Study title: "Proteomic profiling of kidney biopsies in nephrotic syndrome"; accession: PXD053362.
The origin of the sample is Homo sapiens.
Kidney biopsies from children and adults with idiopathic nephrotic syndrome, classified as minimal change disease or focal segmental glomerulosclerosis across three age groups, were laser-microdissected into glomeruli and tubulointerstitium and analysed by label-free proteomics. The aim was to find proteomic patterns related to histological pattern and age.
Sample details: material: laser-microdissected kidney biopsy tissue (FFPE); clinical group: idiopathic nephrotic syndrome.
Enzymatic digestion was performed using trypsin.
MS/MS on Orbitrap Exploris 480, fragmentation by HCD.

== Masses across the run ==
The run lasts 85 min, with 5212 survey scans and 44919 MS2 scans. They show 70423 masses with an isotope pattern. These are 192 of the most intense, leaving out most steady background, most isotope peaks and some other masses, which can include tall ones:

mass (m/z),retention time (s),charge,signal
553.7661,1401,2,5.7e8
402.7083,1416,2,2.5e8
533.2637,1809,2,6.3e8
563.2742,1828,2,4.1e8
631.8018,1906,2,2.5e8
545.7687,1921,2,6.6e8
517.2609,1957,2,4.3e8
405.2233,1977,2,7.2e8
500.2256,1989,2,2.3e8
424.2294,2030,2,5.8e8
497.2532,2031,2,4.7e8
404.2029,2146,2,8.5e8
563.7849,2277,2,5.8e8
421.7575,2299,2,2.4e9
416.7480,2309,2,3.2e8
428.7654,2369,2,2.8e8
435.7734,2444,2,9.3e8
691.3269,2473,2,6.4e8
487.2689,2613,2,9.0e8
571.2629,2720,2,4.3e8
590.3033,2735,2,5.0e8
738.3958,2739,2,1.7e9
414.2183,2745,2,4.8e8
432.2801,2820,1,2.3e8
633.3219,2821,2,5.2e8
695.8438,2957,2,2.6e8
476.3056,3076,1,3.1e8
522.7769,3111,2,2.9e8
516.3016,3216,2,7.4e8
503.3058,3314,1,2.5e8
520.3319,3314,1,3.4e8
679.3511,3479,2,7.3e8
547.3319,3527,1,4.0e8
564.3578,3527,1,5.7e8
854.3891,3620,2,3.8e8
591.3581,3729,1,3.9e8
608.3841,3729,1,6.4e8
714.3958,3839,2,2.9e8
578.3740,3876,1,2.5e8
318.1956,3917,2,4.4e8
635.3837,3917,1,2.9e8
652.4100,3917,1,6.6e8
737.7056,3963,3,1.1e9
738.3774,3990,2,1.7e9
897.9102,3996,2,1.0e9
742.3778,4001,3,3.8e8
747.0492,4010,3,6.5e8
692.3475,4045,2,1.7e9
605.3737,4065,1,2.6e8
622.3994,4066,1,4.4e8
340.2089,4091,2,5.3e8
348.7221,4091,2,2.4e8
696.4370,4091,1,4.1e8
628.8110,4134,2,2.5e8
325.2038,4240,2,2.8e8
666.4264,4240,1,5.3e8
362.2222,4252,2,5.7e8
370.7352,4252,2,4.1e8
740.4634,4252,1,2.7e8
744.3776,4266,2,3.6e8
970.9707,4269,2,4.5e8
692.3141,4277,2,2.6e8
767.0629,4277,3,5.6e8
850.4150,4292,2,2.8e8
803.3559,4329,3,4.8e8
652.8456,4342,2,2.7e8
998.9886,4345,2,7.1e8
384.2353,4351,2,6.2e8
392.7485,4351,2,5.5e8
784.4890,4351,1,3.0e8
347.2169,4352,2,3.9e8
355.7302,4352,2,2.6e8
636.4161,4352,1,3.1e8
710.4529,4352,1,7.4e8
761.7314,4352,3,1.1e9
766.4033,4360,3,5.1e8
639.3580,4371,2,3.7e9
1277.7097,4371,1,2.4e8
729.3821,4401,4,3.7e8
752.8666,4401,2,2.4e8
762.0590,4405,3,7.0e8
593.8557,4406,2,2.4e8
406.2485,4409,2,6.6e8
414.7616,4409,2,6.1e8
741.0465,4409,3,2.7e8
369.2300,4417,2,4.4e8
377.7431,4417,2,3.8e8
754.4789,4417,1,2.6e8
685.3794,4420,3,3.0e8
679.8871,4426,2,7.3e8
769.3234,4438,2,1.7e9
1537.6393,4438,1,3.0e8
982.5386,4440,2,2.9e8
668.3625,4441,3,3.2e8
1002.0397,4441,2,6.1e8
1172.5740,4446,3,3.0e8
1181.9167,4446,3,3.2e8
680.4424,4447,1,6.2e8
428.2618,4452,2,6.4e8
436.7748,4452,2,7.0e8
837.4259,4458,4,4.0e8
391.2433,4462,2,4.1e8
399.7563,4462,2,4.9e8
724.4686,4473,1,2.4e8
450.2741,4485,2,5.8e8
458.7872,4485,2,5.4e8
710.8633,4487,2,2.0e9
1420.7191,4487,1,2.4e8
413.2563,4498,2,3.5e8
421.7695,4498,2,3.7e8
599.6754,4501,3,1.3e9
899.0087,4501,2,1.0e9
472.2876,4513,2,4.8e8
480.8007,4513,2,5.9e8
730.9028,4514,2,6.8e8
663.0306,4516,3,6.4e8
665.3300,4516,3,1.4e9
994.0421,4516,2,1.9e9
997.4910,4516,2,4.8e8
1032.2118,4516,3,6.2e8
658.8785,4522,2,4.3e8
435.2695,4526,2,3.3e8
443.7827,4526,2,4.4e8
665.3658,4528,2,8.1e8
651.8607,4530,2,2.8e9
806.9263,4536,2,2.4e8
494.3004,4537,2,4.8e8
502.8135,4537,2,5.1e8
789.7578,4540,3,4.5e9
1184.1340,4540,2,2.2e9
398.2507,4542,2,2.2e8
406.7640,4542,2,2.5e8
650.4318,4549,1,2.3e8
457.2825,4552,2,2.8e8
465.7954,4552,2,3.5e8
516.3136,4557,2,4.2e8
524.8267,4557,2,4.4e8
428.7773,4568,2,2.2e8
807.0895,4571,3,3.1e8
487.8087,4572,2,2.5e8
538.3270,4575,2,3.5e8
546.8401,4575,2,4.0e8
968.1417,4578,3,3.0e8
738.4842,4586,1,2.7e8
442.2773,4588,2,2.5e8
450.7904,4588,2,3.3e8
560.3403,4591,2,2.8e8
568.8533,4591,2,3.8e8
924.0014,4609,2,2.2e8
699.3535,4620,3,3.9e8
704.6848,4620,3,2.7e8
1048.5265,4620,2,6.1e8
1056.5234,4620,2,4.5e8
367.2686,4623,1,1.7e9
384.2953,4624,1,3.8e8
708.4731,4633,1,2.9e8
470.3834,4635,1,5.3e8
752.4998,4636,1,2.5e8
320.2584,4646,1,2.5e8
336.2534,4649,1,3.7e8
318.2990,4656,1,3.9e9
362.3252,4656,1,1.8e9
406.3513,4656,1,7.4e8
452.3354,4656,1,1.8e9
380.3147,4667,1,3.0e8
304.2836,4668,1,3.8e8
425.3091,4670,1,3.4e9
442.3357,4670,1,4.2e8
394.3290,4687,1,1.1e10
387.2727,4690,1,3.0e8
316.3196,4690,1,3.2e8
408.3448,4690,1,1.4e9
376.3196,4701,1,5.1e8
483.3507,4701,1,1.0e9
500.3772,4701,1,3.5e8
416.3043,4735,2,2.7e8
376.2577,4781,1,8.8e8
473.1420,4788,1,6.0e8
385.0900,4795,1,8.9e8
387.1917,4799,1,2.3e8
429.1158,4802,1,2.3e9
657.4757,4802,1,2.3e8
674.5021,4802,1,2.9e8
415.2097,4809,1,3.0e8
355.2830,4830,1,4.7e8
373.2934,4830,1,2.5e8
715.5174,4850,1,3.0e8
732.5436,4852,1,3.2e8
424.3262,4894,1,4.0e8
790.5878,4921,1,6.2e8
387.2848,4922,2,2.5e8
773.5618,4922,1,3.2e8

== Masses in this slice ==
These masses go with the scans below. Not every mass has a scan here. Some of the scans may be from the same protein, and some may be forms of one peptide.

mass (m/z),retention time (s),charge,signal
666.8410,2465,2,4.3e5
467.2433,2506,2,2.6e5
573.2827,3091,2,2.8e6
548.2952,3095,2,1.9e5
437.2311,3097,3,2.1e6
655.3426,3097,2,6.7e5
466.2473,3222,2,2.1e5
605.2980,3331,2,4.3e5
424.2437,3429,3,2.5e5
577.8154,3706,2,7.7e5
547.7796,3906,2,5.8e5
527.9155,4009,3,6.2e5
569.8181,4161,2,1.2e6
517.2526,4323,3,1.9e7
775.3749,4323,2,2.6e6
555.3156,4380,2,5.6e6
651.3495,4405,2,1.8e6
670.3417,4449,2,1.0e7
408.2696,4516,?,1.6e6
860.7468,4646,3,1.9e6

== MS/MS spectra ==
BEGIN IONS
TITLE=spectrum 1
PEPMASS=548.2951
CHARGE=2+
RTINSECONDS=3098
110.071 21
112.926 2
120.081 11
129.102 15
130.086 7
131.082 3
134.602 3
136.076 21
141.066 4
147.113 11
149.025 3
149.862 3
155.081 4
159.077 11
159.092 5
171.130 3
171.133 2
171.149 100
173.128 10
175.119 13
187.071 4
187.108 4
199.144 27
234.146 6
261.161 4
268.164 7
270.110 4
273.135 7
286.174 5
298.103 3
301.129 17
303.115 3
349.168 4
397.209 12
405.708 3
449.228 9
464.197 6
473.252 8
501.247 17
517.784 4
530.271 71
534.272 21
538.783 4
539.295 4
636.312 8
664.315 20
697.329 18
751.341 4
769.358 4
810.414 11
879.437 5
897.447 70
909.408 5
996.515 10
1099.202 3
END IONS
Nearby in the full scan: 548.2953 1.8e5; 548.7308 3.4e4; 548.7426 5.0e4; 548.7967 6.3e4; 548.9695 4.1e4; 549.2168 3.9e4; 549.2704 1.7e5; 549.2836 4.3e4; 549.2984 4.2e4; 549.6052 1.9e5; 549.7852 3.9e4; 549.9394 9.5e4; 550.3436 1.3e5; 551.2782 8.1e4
Best candidate: VVSLYHYSK
Estimated probability: 99%
What each peak is: 110.071 immonium H, 129.102 y1-18, 130.086 y1-17, 136.076 immonium Y, 147.113 y1, 171.149 a2, 187.108 internal VS, 199.144 b2, 234.146 y2, 268.164 b3-18, 273.135 internal YH-28, 286.174 b3, 301.129 internal YH, 349.168 y5(2+), 397.209 y3, 405.708 y6(2+), 449.228 y7(2+), 464.197 internal YHY, 501.247 internal SLYH, 534.272 y4, 539.295 p-18(2+), 697.329 y5, 810.414 y6, 879.437 y7-18, 897.447 y7, 996.515 y8

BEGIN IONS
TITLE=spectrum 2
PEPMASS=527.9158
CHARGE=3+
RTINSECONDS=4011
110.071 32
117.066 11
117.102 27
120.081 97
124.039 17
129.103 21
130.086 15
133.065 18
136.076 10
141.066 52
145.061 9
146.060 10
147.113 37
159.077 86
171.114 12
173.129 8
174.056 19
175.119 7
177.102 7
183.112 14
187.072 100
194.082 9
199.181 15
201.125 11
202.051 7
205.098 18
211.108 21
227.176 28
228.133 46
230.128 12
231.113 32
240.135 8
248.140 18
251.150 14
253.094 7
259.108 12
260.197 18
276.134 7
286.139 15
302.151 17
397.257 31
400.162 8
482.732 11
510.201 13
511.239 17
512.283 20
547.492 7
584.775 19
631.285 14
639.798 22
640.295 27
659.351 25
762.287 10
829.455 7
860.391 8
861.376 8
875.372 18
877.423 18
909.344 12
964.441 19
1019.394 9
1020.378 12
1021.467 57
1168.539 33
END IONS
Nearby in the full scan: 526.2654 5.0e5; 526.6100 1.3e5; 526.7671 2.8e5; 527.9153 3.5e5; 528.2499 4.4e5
Best candidate: GEVQFGSW(+31.99)FDHIK
Estimated probability: 90%
What each peak is: 110.071 immonium H, 117.066 internal GS-28, 120.081 immonium F, 129.103 y1-18, 130.086 y1-17, 145.061 internal GS, 147.113 y1, 159.077 a2, 177.102 internal FG-28, 187.072 b2, 205.098 internal FG, 228.133 internal VQ, 248.140 internal QF-28, 251.150 internal HI, 253.094 internal DH, 260.197 y2, 276.134 internal QF, 286.139 b3, 397.257 y3, 400.162 internal FDH, 482.732 y7(2+), 510.201 internal FGSW(+31.99), 511.239 y8(2+), 512.283 y4, 584.775 y9(2+), 639.798 y10-18(2+), 640.295 y10-17(2+), 659.351 y5, 860.391 y6-17, 877.423 y6, 964.441 y7, 1021.467 y8, 1168.539 y9

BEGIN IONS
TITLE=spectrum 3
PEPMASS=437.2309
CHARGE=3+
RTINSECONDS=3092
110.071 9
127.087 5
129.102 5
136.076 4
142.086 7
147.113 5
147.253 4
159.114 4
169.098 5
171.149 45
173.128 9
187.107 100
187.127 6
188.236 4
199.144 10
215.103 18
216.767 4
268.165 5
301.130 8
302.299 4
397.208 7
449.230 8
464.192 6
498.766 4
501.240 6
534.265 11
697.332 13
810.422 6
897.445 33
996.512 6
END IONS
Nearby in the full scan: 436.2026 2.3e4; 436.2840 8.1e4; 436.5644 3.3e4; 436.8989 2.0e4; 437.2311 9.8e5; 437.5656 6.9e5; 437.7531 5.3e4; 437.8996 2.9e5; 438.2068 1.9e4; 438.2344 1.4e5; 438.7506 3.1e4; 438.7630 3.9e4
Against scan 1, the neutral mass is about 214.10 Da heavier. The two peak together, so the shorter may have broken off the longer in the ion source. Shared peaks include scan 1's y1, y3, y4, y5, y6, y7, y7(2+) and y8.
Best candidate: DVVVSLYHYSK
Estimated probability: 99%
What each peak is: 110.071 immonium H, 129.102 y1-18, 136.076 immonium Y, 147.113 y1, 171.149 internal VV-28, 187.107 a2, 199.144 internal VV, 215.103 b2, 301.130 internal YH, 397.208 y3, 449.230 y7(2+), 464.192 internal YHY, 498.766 y8(2+), 534.265 y4, 697.332 y5, 810.422 y6, 897.445 y7, 996.512 y8

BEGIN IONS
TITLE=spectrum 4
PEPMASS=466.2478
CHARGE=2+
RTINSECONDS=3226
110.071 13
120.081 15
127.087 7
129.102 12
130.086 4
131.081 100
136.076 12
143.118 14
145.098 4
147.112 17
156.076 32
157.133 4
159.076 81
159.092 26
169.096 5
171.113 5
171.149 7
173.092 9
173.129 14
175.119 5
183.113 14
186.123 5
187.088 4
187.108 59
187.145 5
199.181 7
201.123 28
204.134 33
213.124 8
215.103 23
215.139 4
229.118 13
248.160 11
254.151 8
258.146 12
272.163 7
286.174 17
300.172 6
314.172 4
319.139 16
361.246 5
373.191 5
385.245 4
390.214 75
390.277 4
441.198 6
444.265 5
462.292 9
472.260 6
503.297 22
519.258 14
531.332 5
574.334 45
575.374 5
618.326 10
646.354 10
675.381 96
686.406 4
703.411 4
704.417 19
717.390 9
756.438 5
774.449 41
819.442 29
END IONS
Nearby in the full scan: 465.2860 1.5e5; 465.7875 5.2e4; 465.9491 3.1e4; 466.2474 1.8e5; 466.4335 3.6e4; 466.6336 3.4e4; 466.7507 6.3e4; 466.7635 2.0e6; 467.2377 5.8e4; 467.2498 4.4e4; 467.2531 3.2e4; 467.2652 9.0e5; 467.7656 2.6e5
Against scan 3, this peptide measures about 378.19 Da lighter. The peaks in common include that scan's b2. Moved by the same mass: that scan's y4 to 156.076 (y1 here), y5 to 319.139 (y2 here), y7 to 519.258 (y4 here), y8 to 618.326 (y5 here).
Best candidate: DVVVSLYH
Estimated probability: 65%
Close rivals: something unlisted (35%)
What each peak is: 110.071 immonium H, 136.076 immonium Y, 156.076 y1, 187.108 a2, 215.103 b2, 286.174 a3, 314.172 b3, 319.139 y2, 519.258 y4, 618.326 y5, 717.390 y6

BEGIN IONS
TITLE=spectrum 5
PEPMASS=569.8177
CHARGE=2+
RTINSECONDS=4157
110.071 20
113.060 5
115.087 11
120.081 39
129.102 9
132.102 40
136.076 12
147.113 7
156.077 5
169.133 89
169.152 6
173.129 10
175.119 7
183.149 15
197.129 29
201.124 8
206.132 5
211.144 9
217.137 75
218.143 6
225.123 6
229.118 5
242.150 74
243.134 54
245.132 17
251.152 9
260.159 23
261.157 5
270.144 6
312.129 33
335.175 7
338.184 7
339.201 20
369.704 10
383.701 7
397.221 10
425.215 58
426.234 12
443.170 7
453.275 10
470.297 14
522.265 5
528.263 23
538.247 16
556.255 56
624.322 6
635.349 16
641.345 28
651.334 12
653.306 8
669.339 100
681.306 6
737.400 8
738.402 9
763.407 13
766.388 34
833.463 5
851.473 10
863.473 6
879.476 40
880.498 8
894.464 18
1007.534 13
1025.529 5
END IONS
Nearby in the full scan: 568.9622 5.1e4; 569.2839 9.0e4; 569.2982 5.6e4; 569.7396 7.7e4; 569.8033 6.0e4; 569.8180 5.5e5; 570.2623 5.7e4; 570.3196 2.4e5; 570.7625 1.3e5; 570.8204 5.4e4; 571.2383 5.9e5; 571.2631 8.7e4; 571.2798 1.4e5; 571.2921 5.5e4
Best candidate: LMSSHLPIQI
Estimated probability: 99%
What each peak is: 110.071 immonium H, 132.102 y1, 183.149 internal LP-28, 211.144 internal LP, 217.137 a2, 242.150 y2-18, 243.134 y2-17, 245.132 b2, 251.152 internal HL, 260.159 y2, 312.129 internal SSH, 335.175 b6(2+), 338.184 internal SHL, 339.201 internal PIQ, 383.701 b7(2+), 425.215 internal SSHL, 443.170 internal MSSH, 453.275 y4-17, 470.297 y4, 528.263 a5, 538.247 b5-18, 556.255 b5, 641.345 a6, 651.334 b6-18, 669.339 b6, 766.388 b7, 879.476 b8, 1007.534 b9

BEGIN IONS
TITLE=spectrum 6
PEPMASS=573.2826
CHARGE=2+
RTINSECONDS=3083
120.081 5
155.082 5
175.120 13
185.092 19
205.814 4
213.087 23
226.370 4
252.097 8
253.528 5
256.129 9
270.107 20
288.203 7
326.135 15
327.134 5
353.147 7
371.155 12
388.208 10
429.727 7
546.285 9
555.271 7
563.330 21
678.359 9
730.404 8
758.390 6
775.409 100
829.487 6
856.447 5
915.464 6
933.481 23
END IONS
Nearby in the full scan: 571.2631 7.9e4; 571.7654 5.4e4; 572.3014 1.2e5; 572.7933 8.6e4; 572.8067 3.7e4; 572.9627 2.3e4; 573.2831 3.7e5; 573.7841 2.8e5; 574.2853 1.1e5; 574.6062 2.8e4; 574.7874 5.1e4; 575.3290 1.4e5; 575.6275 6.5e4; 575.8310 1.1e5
Best candidate: DPGTPDQFLR
Estimated probability: 99%
What each peak is: 120.081 immonium F, 155.082 internal PG, 175.120 y1, 185.092 a2, 213.087 b2, 252.097 b3-18, 256.129 internal PGT, 270.107 b3, 288.203 y2, 353.147 b4-18, 371.155 b4, 388.208 y6(2+), 429.727 y7-18(2+), 563.330 y4, 678.359 y5, 758.390 y6-17, 775.409 y6, 915.464 y8-18, 933.481 y8

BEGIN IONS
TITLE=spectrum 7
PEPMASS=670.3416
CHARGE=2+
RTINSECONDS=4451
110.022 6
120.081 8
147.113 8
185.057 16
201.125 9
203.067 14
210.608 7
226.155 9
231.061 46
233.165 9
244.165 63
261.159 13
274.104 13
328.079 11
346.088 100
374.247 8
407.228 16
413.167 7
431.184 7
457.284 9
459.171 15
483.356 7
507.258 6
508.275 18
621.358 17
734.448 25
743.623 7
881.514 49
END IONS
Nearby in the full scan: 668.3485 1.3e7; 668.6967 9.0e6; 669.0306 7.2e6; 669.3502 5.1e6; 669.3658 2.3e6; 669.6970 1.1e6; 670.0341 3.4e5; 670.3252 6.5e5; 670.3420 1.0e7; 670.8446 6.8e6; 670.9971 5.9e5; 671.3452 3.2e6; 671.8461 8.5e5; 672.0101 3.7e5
Best candidate: DDDIFIITYPK
Estimated probability: 99%
What each peak is: 120.081 immonium F, 147.113 y1, 203.067 a2, 226.155 y2-18, 231.061 b2, 233.165 internal IF-28, 244.165 y2, 261.159 internal IF, 328.079 b3-18, 346.088 b3, 407.228 y3, 459.171 b4, 508.275 y4, 621.358 y5, 734.448 y6, 881.514 y7

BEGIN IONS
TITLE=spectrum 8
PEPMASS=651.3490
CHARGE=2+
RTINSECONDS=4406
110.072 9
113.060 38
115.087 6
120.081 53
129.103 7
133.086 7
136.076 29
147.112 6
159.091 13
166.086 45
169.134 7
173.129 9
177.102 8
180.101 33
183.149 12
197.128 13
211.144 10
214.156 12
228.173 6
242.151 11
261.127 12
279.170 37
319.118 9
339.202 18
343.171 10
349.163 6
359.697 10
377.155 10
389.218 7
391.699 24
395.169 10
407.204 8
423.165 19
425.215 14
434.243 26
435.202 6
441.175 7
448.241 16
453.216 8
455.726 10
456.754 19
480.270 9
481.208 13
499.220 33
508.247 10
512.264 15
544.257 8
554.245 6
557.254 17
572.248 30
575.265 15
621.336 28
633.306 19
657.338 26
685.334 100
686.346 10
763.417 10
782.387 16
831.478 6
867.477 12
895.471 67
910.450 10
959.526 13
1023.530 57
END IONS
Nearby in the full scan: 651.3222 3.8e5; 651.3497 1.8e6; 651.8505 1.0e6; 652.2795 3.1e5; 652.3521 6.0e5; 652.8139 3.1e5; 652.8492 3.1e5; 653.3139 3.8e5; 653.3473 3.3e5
Best candidate: LM(+15.99)SSHLPIQIF
Estimated probability: 98%
What each peak is: 110.072 immonium H, 120.081 immonium F, 166.086 y1, 183.149 internal LP-28, 197.128 b2-64, 211.144 internal LP, 214.156 internal IQ-28, 242.151 internal IQ, 261.127 b2, 279.170 y2, 339.202 internal PIQ, 343.171 b6(2+), 389.218 y3-18, 391.699 b7(2+), 425.215 internal SSHL, 448.241 b8(2+), 512.264 b9(2+), 544.257 a5, 572.248 b5, 621.336 b6-64, 657.338 a6, 685.334 b6, 782.387 b7, 831.478 b8-64, 867.477 a8, 895.471 b8, 959.526 b9-64, 1023.530 b9

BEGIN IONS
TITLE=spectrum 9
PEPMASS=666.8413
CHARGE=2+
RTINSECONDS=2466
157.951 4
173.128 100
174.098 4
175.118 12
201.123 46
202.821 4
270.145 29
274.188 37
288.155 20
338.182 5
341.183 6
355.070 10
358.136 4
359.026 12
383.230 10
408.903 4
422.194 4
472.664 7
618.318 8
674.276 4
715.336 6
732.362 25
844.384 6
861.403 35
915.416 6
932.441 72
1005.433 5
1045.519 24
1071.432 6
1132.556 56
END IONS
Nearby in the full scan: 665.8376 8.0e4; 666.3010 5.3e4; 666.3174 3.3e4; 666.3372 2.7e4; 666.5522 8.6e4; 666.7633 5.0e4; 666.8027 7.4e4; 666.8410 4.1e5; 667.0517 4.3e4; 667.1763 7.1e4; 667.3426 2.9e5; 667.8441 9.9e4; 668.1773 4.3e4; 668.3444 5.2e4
Best candidate: SISLAENTQDVR
Estimated probability: 99%
What each peak is: 173.128 a2, 175.118 y1, 201.123 b2, 270.145 b3-18, 274.188 y2, 288.155 b3, 383.230 b4-18, 618.318 y5, 715.336 y6-17, 732.362 y6, 844.384 y7-17, 861.403 y7, 915.416 y8-17, 932.441 y8, 1045.519 y9, 1132.556 y10

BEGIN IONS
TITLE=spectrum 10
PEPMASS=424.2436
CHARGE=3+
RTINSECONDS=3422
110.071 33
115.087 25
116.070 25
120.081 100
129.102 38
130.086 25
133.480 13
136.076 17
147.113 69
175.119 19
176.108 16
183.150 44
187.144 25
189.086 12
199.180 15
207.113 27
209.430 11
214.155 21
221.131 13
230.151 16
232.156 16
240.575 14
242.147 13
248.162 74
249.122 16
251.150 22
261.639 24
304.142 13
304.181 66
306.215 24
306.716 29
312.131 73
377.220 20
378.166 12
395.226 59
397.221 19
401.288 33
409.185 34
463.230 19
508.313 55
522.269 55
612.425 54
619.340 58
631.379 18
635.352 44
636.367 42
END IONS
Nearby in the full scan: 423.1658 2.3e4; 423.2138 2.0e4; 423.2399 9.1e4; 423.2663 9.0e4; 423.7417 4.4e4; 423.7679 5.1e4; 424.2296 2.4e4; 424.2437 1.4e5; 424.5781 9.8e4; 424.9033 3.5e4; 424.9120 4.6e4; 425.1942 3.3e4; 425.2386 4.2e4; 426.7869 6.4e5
Best candidate: SSHLPIQIFTK
Estimated probability: 98%
What each peak is: 110.071 immonium H, 116.070 y2-17(2+), 120.081 immonium F, 129.102 y1-18, 130.086 y1-17, 147.113 y1, 230.151 y2-18, 248.162 y2, 249.122 internal FT, 251.150 internal HL, 261.639 b5(2+), 312.131 b3, 377.220 y3-18, 395.226 y3, 508.313 y4, 522.269 b5, 619.340 y5-17, 635.352 b6, 636.367 y5

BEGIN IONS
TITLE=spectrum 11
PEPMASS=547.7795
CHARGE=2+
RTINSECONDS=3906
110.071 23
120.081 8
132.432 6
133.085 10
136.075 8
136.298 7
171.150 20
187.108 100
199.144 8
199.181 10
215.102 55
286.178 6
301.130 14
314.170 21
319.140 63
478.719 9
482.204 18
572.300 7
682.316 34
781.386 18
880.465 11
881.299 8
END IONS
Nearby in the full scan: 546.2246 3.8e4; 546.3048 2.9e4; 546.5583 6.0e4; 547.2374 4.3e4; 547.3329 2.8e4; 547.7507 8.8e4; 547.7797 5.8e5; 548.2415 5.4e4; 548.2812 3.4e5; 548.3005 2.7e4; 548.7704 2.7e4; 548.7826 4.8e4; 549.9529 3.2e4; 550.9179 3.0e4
Against scan 3, the neutral mass is about 215.13 Da lighter. Recurring here: scan 3's b2. Moved by the same mass: scan 3's y4 to 319.140 (y2 here), y5 to 482.204 (y3 here), y7 to 682.316 (y5 here), y8 to 781.386 (y6 here).
Best candidate: DVVVSLYHY
Estimated probability: 99%
What each peak is: 110.071 immonium H, 136.075 immonium Y, 171.150 internal VV-28, 187.108 a2, 199.144 internal VV, 215.102 b2, 286.178 a3, 301.130 y2-18, 314.170 b3, 319.140 y2, 482.204 y3, 682.316 y5, 781.386 y6

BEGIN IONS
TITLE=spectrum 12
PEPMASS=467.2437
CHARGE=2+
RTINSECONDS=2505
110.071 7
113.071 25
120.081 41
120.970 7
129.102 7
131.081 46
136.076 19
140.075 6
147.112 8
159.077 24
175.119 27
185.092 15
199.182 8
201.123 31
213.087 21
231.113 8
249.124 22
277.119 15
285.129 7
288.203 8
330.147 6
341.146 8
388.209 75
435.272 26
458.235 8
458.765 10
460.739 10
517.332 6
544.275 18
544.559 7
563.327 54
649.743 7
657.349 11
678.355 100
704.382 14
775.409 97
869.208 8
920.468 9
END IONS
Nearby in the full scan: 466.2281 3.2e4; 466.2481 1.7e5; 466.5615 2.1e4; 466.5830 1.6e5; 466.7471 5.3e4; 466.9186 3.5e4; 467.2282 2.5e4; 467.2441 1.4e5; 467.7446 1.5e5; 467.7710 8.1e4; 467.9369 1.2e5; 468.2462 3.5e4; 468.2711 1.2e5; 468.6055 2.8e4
Against scan 6, this peptide measures about 212.08 Da lighter. Recurring here: scan 6's y1, y2, y4, y5, y6 and y6(2+). Moved by the same mass: scan 6's b4 to 159.077 (b2 here).
Best candidate: GTPDQFLR
Estimated probability: 99%
What each peak is: 120.081 immonium F, 131.081 a2, 159.077 b2, 175.119 y1, 185.092 internal PD-28, 213.087 internal PD, 288.203 y2, 341.146 internal PDQ, 388.209 y6(2+), 435.272 y3, 458.235 p-18(2+), 563.327 y4, 678.355 y5, 775.409 y6

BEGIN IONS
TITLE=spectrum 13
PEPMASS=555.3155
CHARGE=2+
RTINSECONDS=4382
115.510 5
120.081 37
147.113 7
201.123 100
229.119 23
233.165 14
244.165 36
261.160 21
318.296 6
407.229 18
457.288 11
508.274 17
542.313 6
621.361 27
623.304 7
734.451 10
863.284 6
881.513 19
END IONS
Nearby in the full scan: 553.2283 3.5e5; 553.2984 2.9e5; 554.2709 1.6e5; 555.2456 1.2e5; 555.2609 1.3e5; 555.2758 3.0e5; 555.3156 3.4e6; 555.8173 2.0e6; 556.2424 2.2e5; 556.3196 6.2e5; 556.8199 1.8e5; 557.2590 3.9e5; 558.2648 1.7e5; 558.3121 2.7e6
Relative to scan 7, the neutral mass is about 230.05 Da lighter. Shared peaks include scan 7's y1, y2, y3, y4, y5, y6 and y7. Shifted by that mass: that scan's b4 to 229.119 (b2 here).
Best candidate: DIFIITYPK
Estimated probability: 99%
What each peak is: 120.081 immonium F, 147.113 y1, 201.123 a2, 229.119 b2, 233.165 internal IF-28, 244.165 y2, 261.160 internal IF, 407.229 y3, 508.274 y4, 621.361 y5, 734.451 y6, 881.513 y7

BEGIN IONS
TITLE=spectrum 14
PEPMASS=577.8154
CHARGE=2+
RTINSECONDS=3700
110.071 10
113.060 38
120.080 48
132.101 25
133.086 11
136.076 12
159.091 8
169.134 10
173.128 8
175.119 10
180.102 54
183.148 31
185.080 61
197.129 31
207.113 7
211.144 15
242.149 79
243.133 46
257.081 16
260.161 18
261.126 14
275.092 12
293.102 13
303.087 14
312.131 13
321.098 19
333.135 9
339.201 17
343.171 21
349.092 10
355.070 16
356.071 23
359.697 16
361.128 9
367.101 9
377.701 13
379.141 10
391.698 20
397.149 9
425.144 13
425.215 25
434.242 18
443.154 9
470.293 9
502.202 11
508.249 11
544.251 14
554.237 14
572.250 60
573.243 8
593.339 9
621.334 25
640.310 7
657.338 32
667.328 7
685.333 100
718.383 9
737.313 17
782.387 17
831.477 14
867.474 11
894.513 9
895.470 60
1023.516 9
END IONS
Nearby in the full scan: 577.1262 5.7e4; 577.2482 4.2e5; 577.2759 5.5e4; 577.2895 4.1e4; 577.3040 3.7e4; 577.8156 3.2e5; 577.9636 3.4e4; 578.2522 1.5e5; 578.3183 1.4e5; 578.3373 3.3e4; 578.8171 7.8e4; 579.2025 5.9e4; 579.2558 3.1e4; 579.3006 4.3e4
Compared with scan 5, this peptide measures about 16.00 Da heavier. Shared peaks include that scan's y1, y2 and y4. Shifted by that mass, divided by the ion's charge: scan 5's b2 to 261.126, b5 to 572.250, b6 to 685.333, b6(2+) to 343.171, b7 to 782.387.
Best candidate: LM(+15.99)SSHLPIQI
Estimated probability: 99%
What each peak is: 110.071 immonium H, 132.101 y1, 197.129 b2-64, 242.149 y2-18, 243.133 y2-17, 260.161 y2, 261.126 b2, 312.131 internal SSH, 339.201 internal PIQ, 343.171 b6(2+), 391.698 b7(2+), 425.215 internal SSHL, 470.293 y4, 508.249 b5-64, 544.251 a5, 554.237 b5-18, 572.250 b5, 621.334 b6-64, 657.338 a6, 667.328 b6-18, 685.333 b6, 718.383 b7-64, 782.387 b7, 831.477 b8-64, 867.474 a8, 894.513 y8, 895.470 b8, 1023.516 b9

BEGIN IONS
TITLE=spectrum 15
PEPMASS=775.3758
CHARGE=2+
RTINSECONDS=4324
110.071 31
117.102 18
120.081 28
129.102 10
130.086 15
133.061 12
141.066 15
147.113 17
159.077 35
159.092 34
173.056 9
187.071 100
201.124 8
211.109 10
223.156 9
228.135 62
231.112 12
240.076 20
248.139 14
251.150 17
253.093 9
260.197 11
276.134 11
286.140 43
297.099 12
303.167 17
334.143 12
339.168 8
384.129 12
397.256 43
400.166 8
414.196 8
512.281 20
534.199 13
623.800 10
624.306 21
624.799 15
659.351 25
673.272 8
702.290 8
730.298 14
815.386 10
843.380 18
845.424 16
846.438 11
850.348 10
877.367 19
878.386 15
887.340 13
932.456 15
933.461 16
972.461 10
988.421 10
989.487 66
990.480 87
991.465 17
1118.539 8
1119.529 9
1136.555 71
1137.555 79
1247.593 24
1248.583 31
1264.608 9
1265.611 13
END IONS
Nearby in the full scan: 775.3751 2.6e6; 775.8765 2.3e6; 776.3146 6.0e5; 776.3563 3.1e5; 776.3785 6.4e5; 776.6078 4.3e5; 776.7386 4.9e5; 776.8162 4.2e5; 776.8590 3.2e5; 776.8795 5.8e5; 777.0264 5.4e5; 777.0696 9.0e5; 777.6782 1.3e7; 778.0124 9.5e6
Compared with scan 2, this peptide measures about 31.99 Da lighter. Shared peaks include that scan's b2, b3, y1, y2, y3, y4 and y5. Shifted by that mass: that scan's y6 to 845.424, y7 to 932.456, y8 to 989.487, y9 to 1136.555.
Best candidate: GEVQFGSWFDHIK
Estimated probability: 99%
What each peak is: 110.071 immonium H, 120.081 immonium F, 129.102 y1-18, 130.086 y1-17, 147.113 y1, 159.077 a2, 159.092 immonium W, 187.071 b2, 223.156 internal HI-28, 228.135 internal VQ, 248.139 internal QF-28, 251.150 internal HI, 253.093 internal DH, 260.197 y2, 276.134 internal QF, 286.140 b3, 397.256 y3, 414.196 b4, 512.281 y4, 623.800 y10-18(2+), 659.351 y5, 845.424 y6, 932.456 y7, 933.461 y7 iso1, 972.461 y8-17, 989.487 y8, 1118.539 y9-18, 1119.529 y9-17, 1136.555 y9, 1137.555 y9 iso1, 1247.593 y10-17, 1264.608 y10, 1265.611 y10 iso1

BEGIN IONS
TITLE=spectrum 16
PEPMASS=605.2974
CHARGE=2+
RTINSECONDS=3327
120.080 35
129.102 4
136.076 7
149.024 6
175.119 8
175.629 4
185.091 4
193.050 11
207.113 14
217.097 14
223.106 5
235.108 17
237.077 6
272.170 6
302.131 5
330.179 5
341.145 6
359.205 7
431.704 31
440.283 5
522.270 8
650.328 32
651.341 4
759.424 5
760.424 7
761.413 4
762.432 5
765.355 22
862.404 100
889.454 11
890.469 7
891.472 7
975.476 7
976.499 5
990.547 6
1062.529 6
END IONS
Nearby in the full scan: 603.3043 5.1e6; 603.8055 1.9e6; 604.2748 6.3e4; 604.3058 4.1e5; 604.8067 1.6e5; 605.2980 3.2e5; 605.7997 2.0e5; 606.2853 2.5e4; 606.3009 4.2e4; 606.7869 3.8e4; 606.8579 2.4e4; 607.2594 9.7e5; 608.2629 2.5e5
Best candidate: FSLPDQYSPR
Estimated probability: 99%
What each peak is: 120.080 immonium F, 136.076 immonium Y, 175.119 y1, 185.091 internal SP, 207.113 a2, 217.097 b2-18, 235.108 b2, 272.170 y2, 330.179 b3-18, 341.145 internal PDQ, 359.205 y3, 431.704 y7(2+), 522.270 y4, 650.328 y5, 765.355 y6, 862.404 y7, 975.476 y8, 1062.529 y9

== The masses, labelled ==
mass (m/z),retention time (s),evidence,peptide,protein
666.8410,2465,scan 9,SISLAENTQDVR,SULT2B1
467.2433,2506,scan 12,GTPDQFLR,SULT2B1
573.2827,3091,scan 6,DPGTPDQFLR,SULT2B1
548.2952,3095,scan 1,VVSLYHYSK,SULT2B1
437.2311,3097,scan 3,DVVVSLYHYSK,SULT2B1
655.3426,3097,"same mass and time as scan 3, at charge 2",DVVVSLYHYSK,SULT2B1
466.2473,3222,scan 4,DVVVSLYH (uncertain),"SULT2B1, if the peptide is right"
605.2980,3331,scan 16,FSLPDQYSPR,SULT2B1
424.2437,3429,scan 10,SSHLPIQIFTK,SULT2B1
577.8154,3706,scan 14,LM(+15.99)SSHLPIQI,SULT2B1
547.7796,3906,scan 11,DVVVSLYHY,SULT2B1
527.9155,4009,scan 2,GEVQFGSW(+31.99)FDHIK,SULT2B1
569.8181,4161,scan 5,LMSSHLPIQI,SULT2B1
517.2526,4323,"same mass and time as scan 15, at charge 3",GEVQFGSWFDHIK,SULT2B1
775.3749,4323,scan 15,GEVQFGSWFDHIK,SULT2B1
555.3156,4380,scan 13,DIFIITYPK,SULT2B1
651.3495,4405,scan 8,LM(+15.99)SSHLPIQIF,SULT2B1
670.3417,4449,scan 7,DDDIFIITYPK,SULT2B1
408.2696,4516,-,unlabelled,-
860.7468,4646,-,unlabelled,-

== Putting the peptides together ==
- Scans 1, 2, 3, 5, 6, 7, 8, 9, 10, 11, 12, 13, 14, 15 and 16: 13 peptides of Sulfotransferase 2B1 (SULT2B1, O00204). These scans cover residues 48-70, 111-133, 151-161, 168-177 and 182-194 of its 365 residues. Scan 4 may belong here too.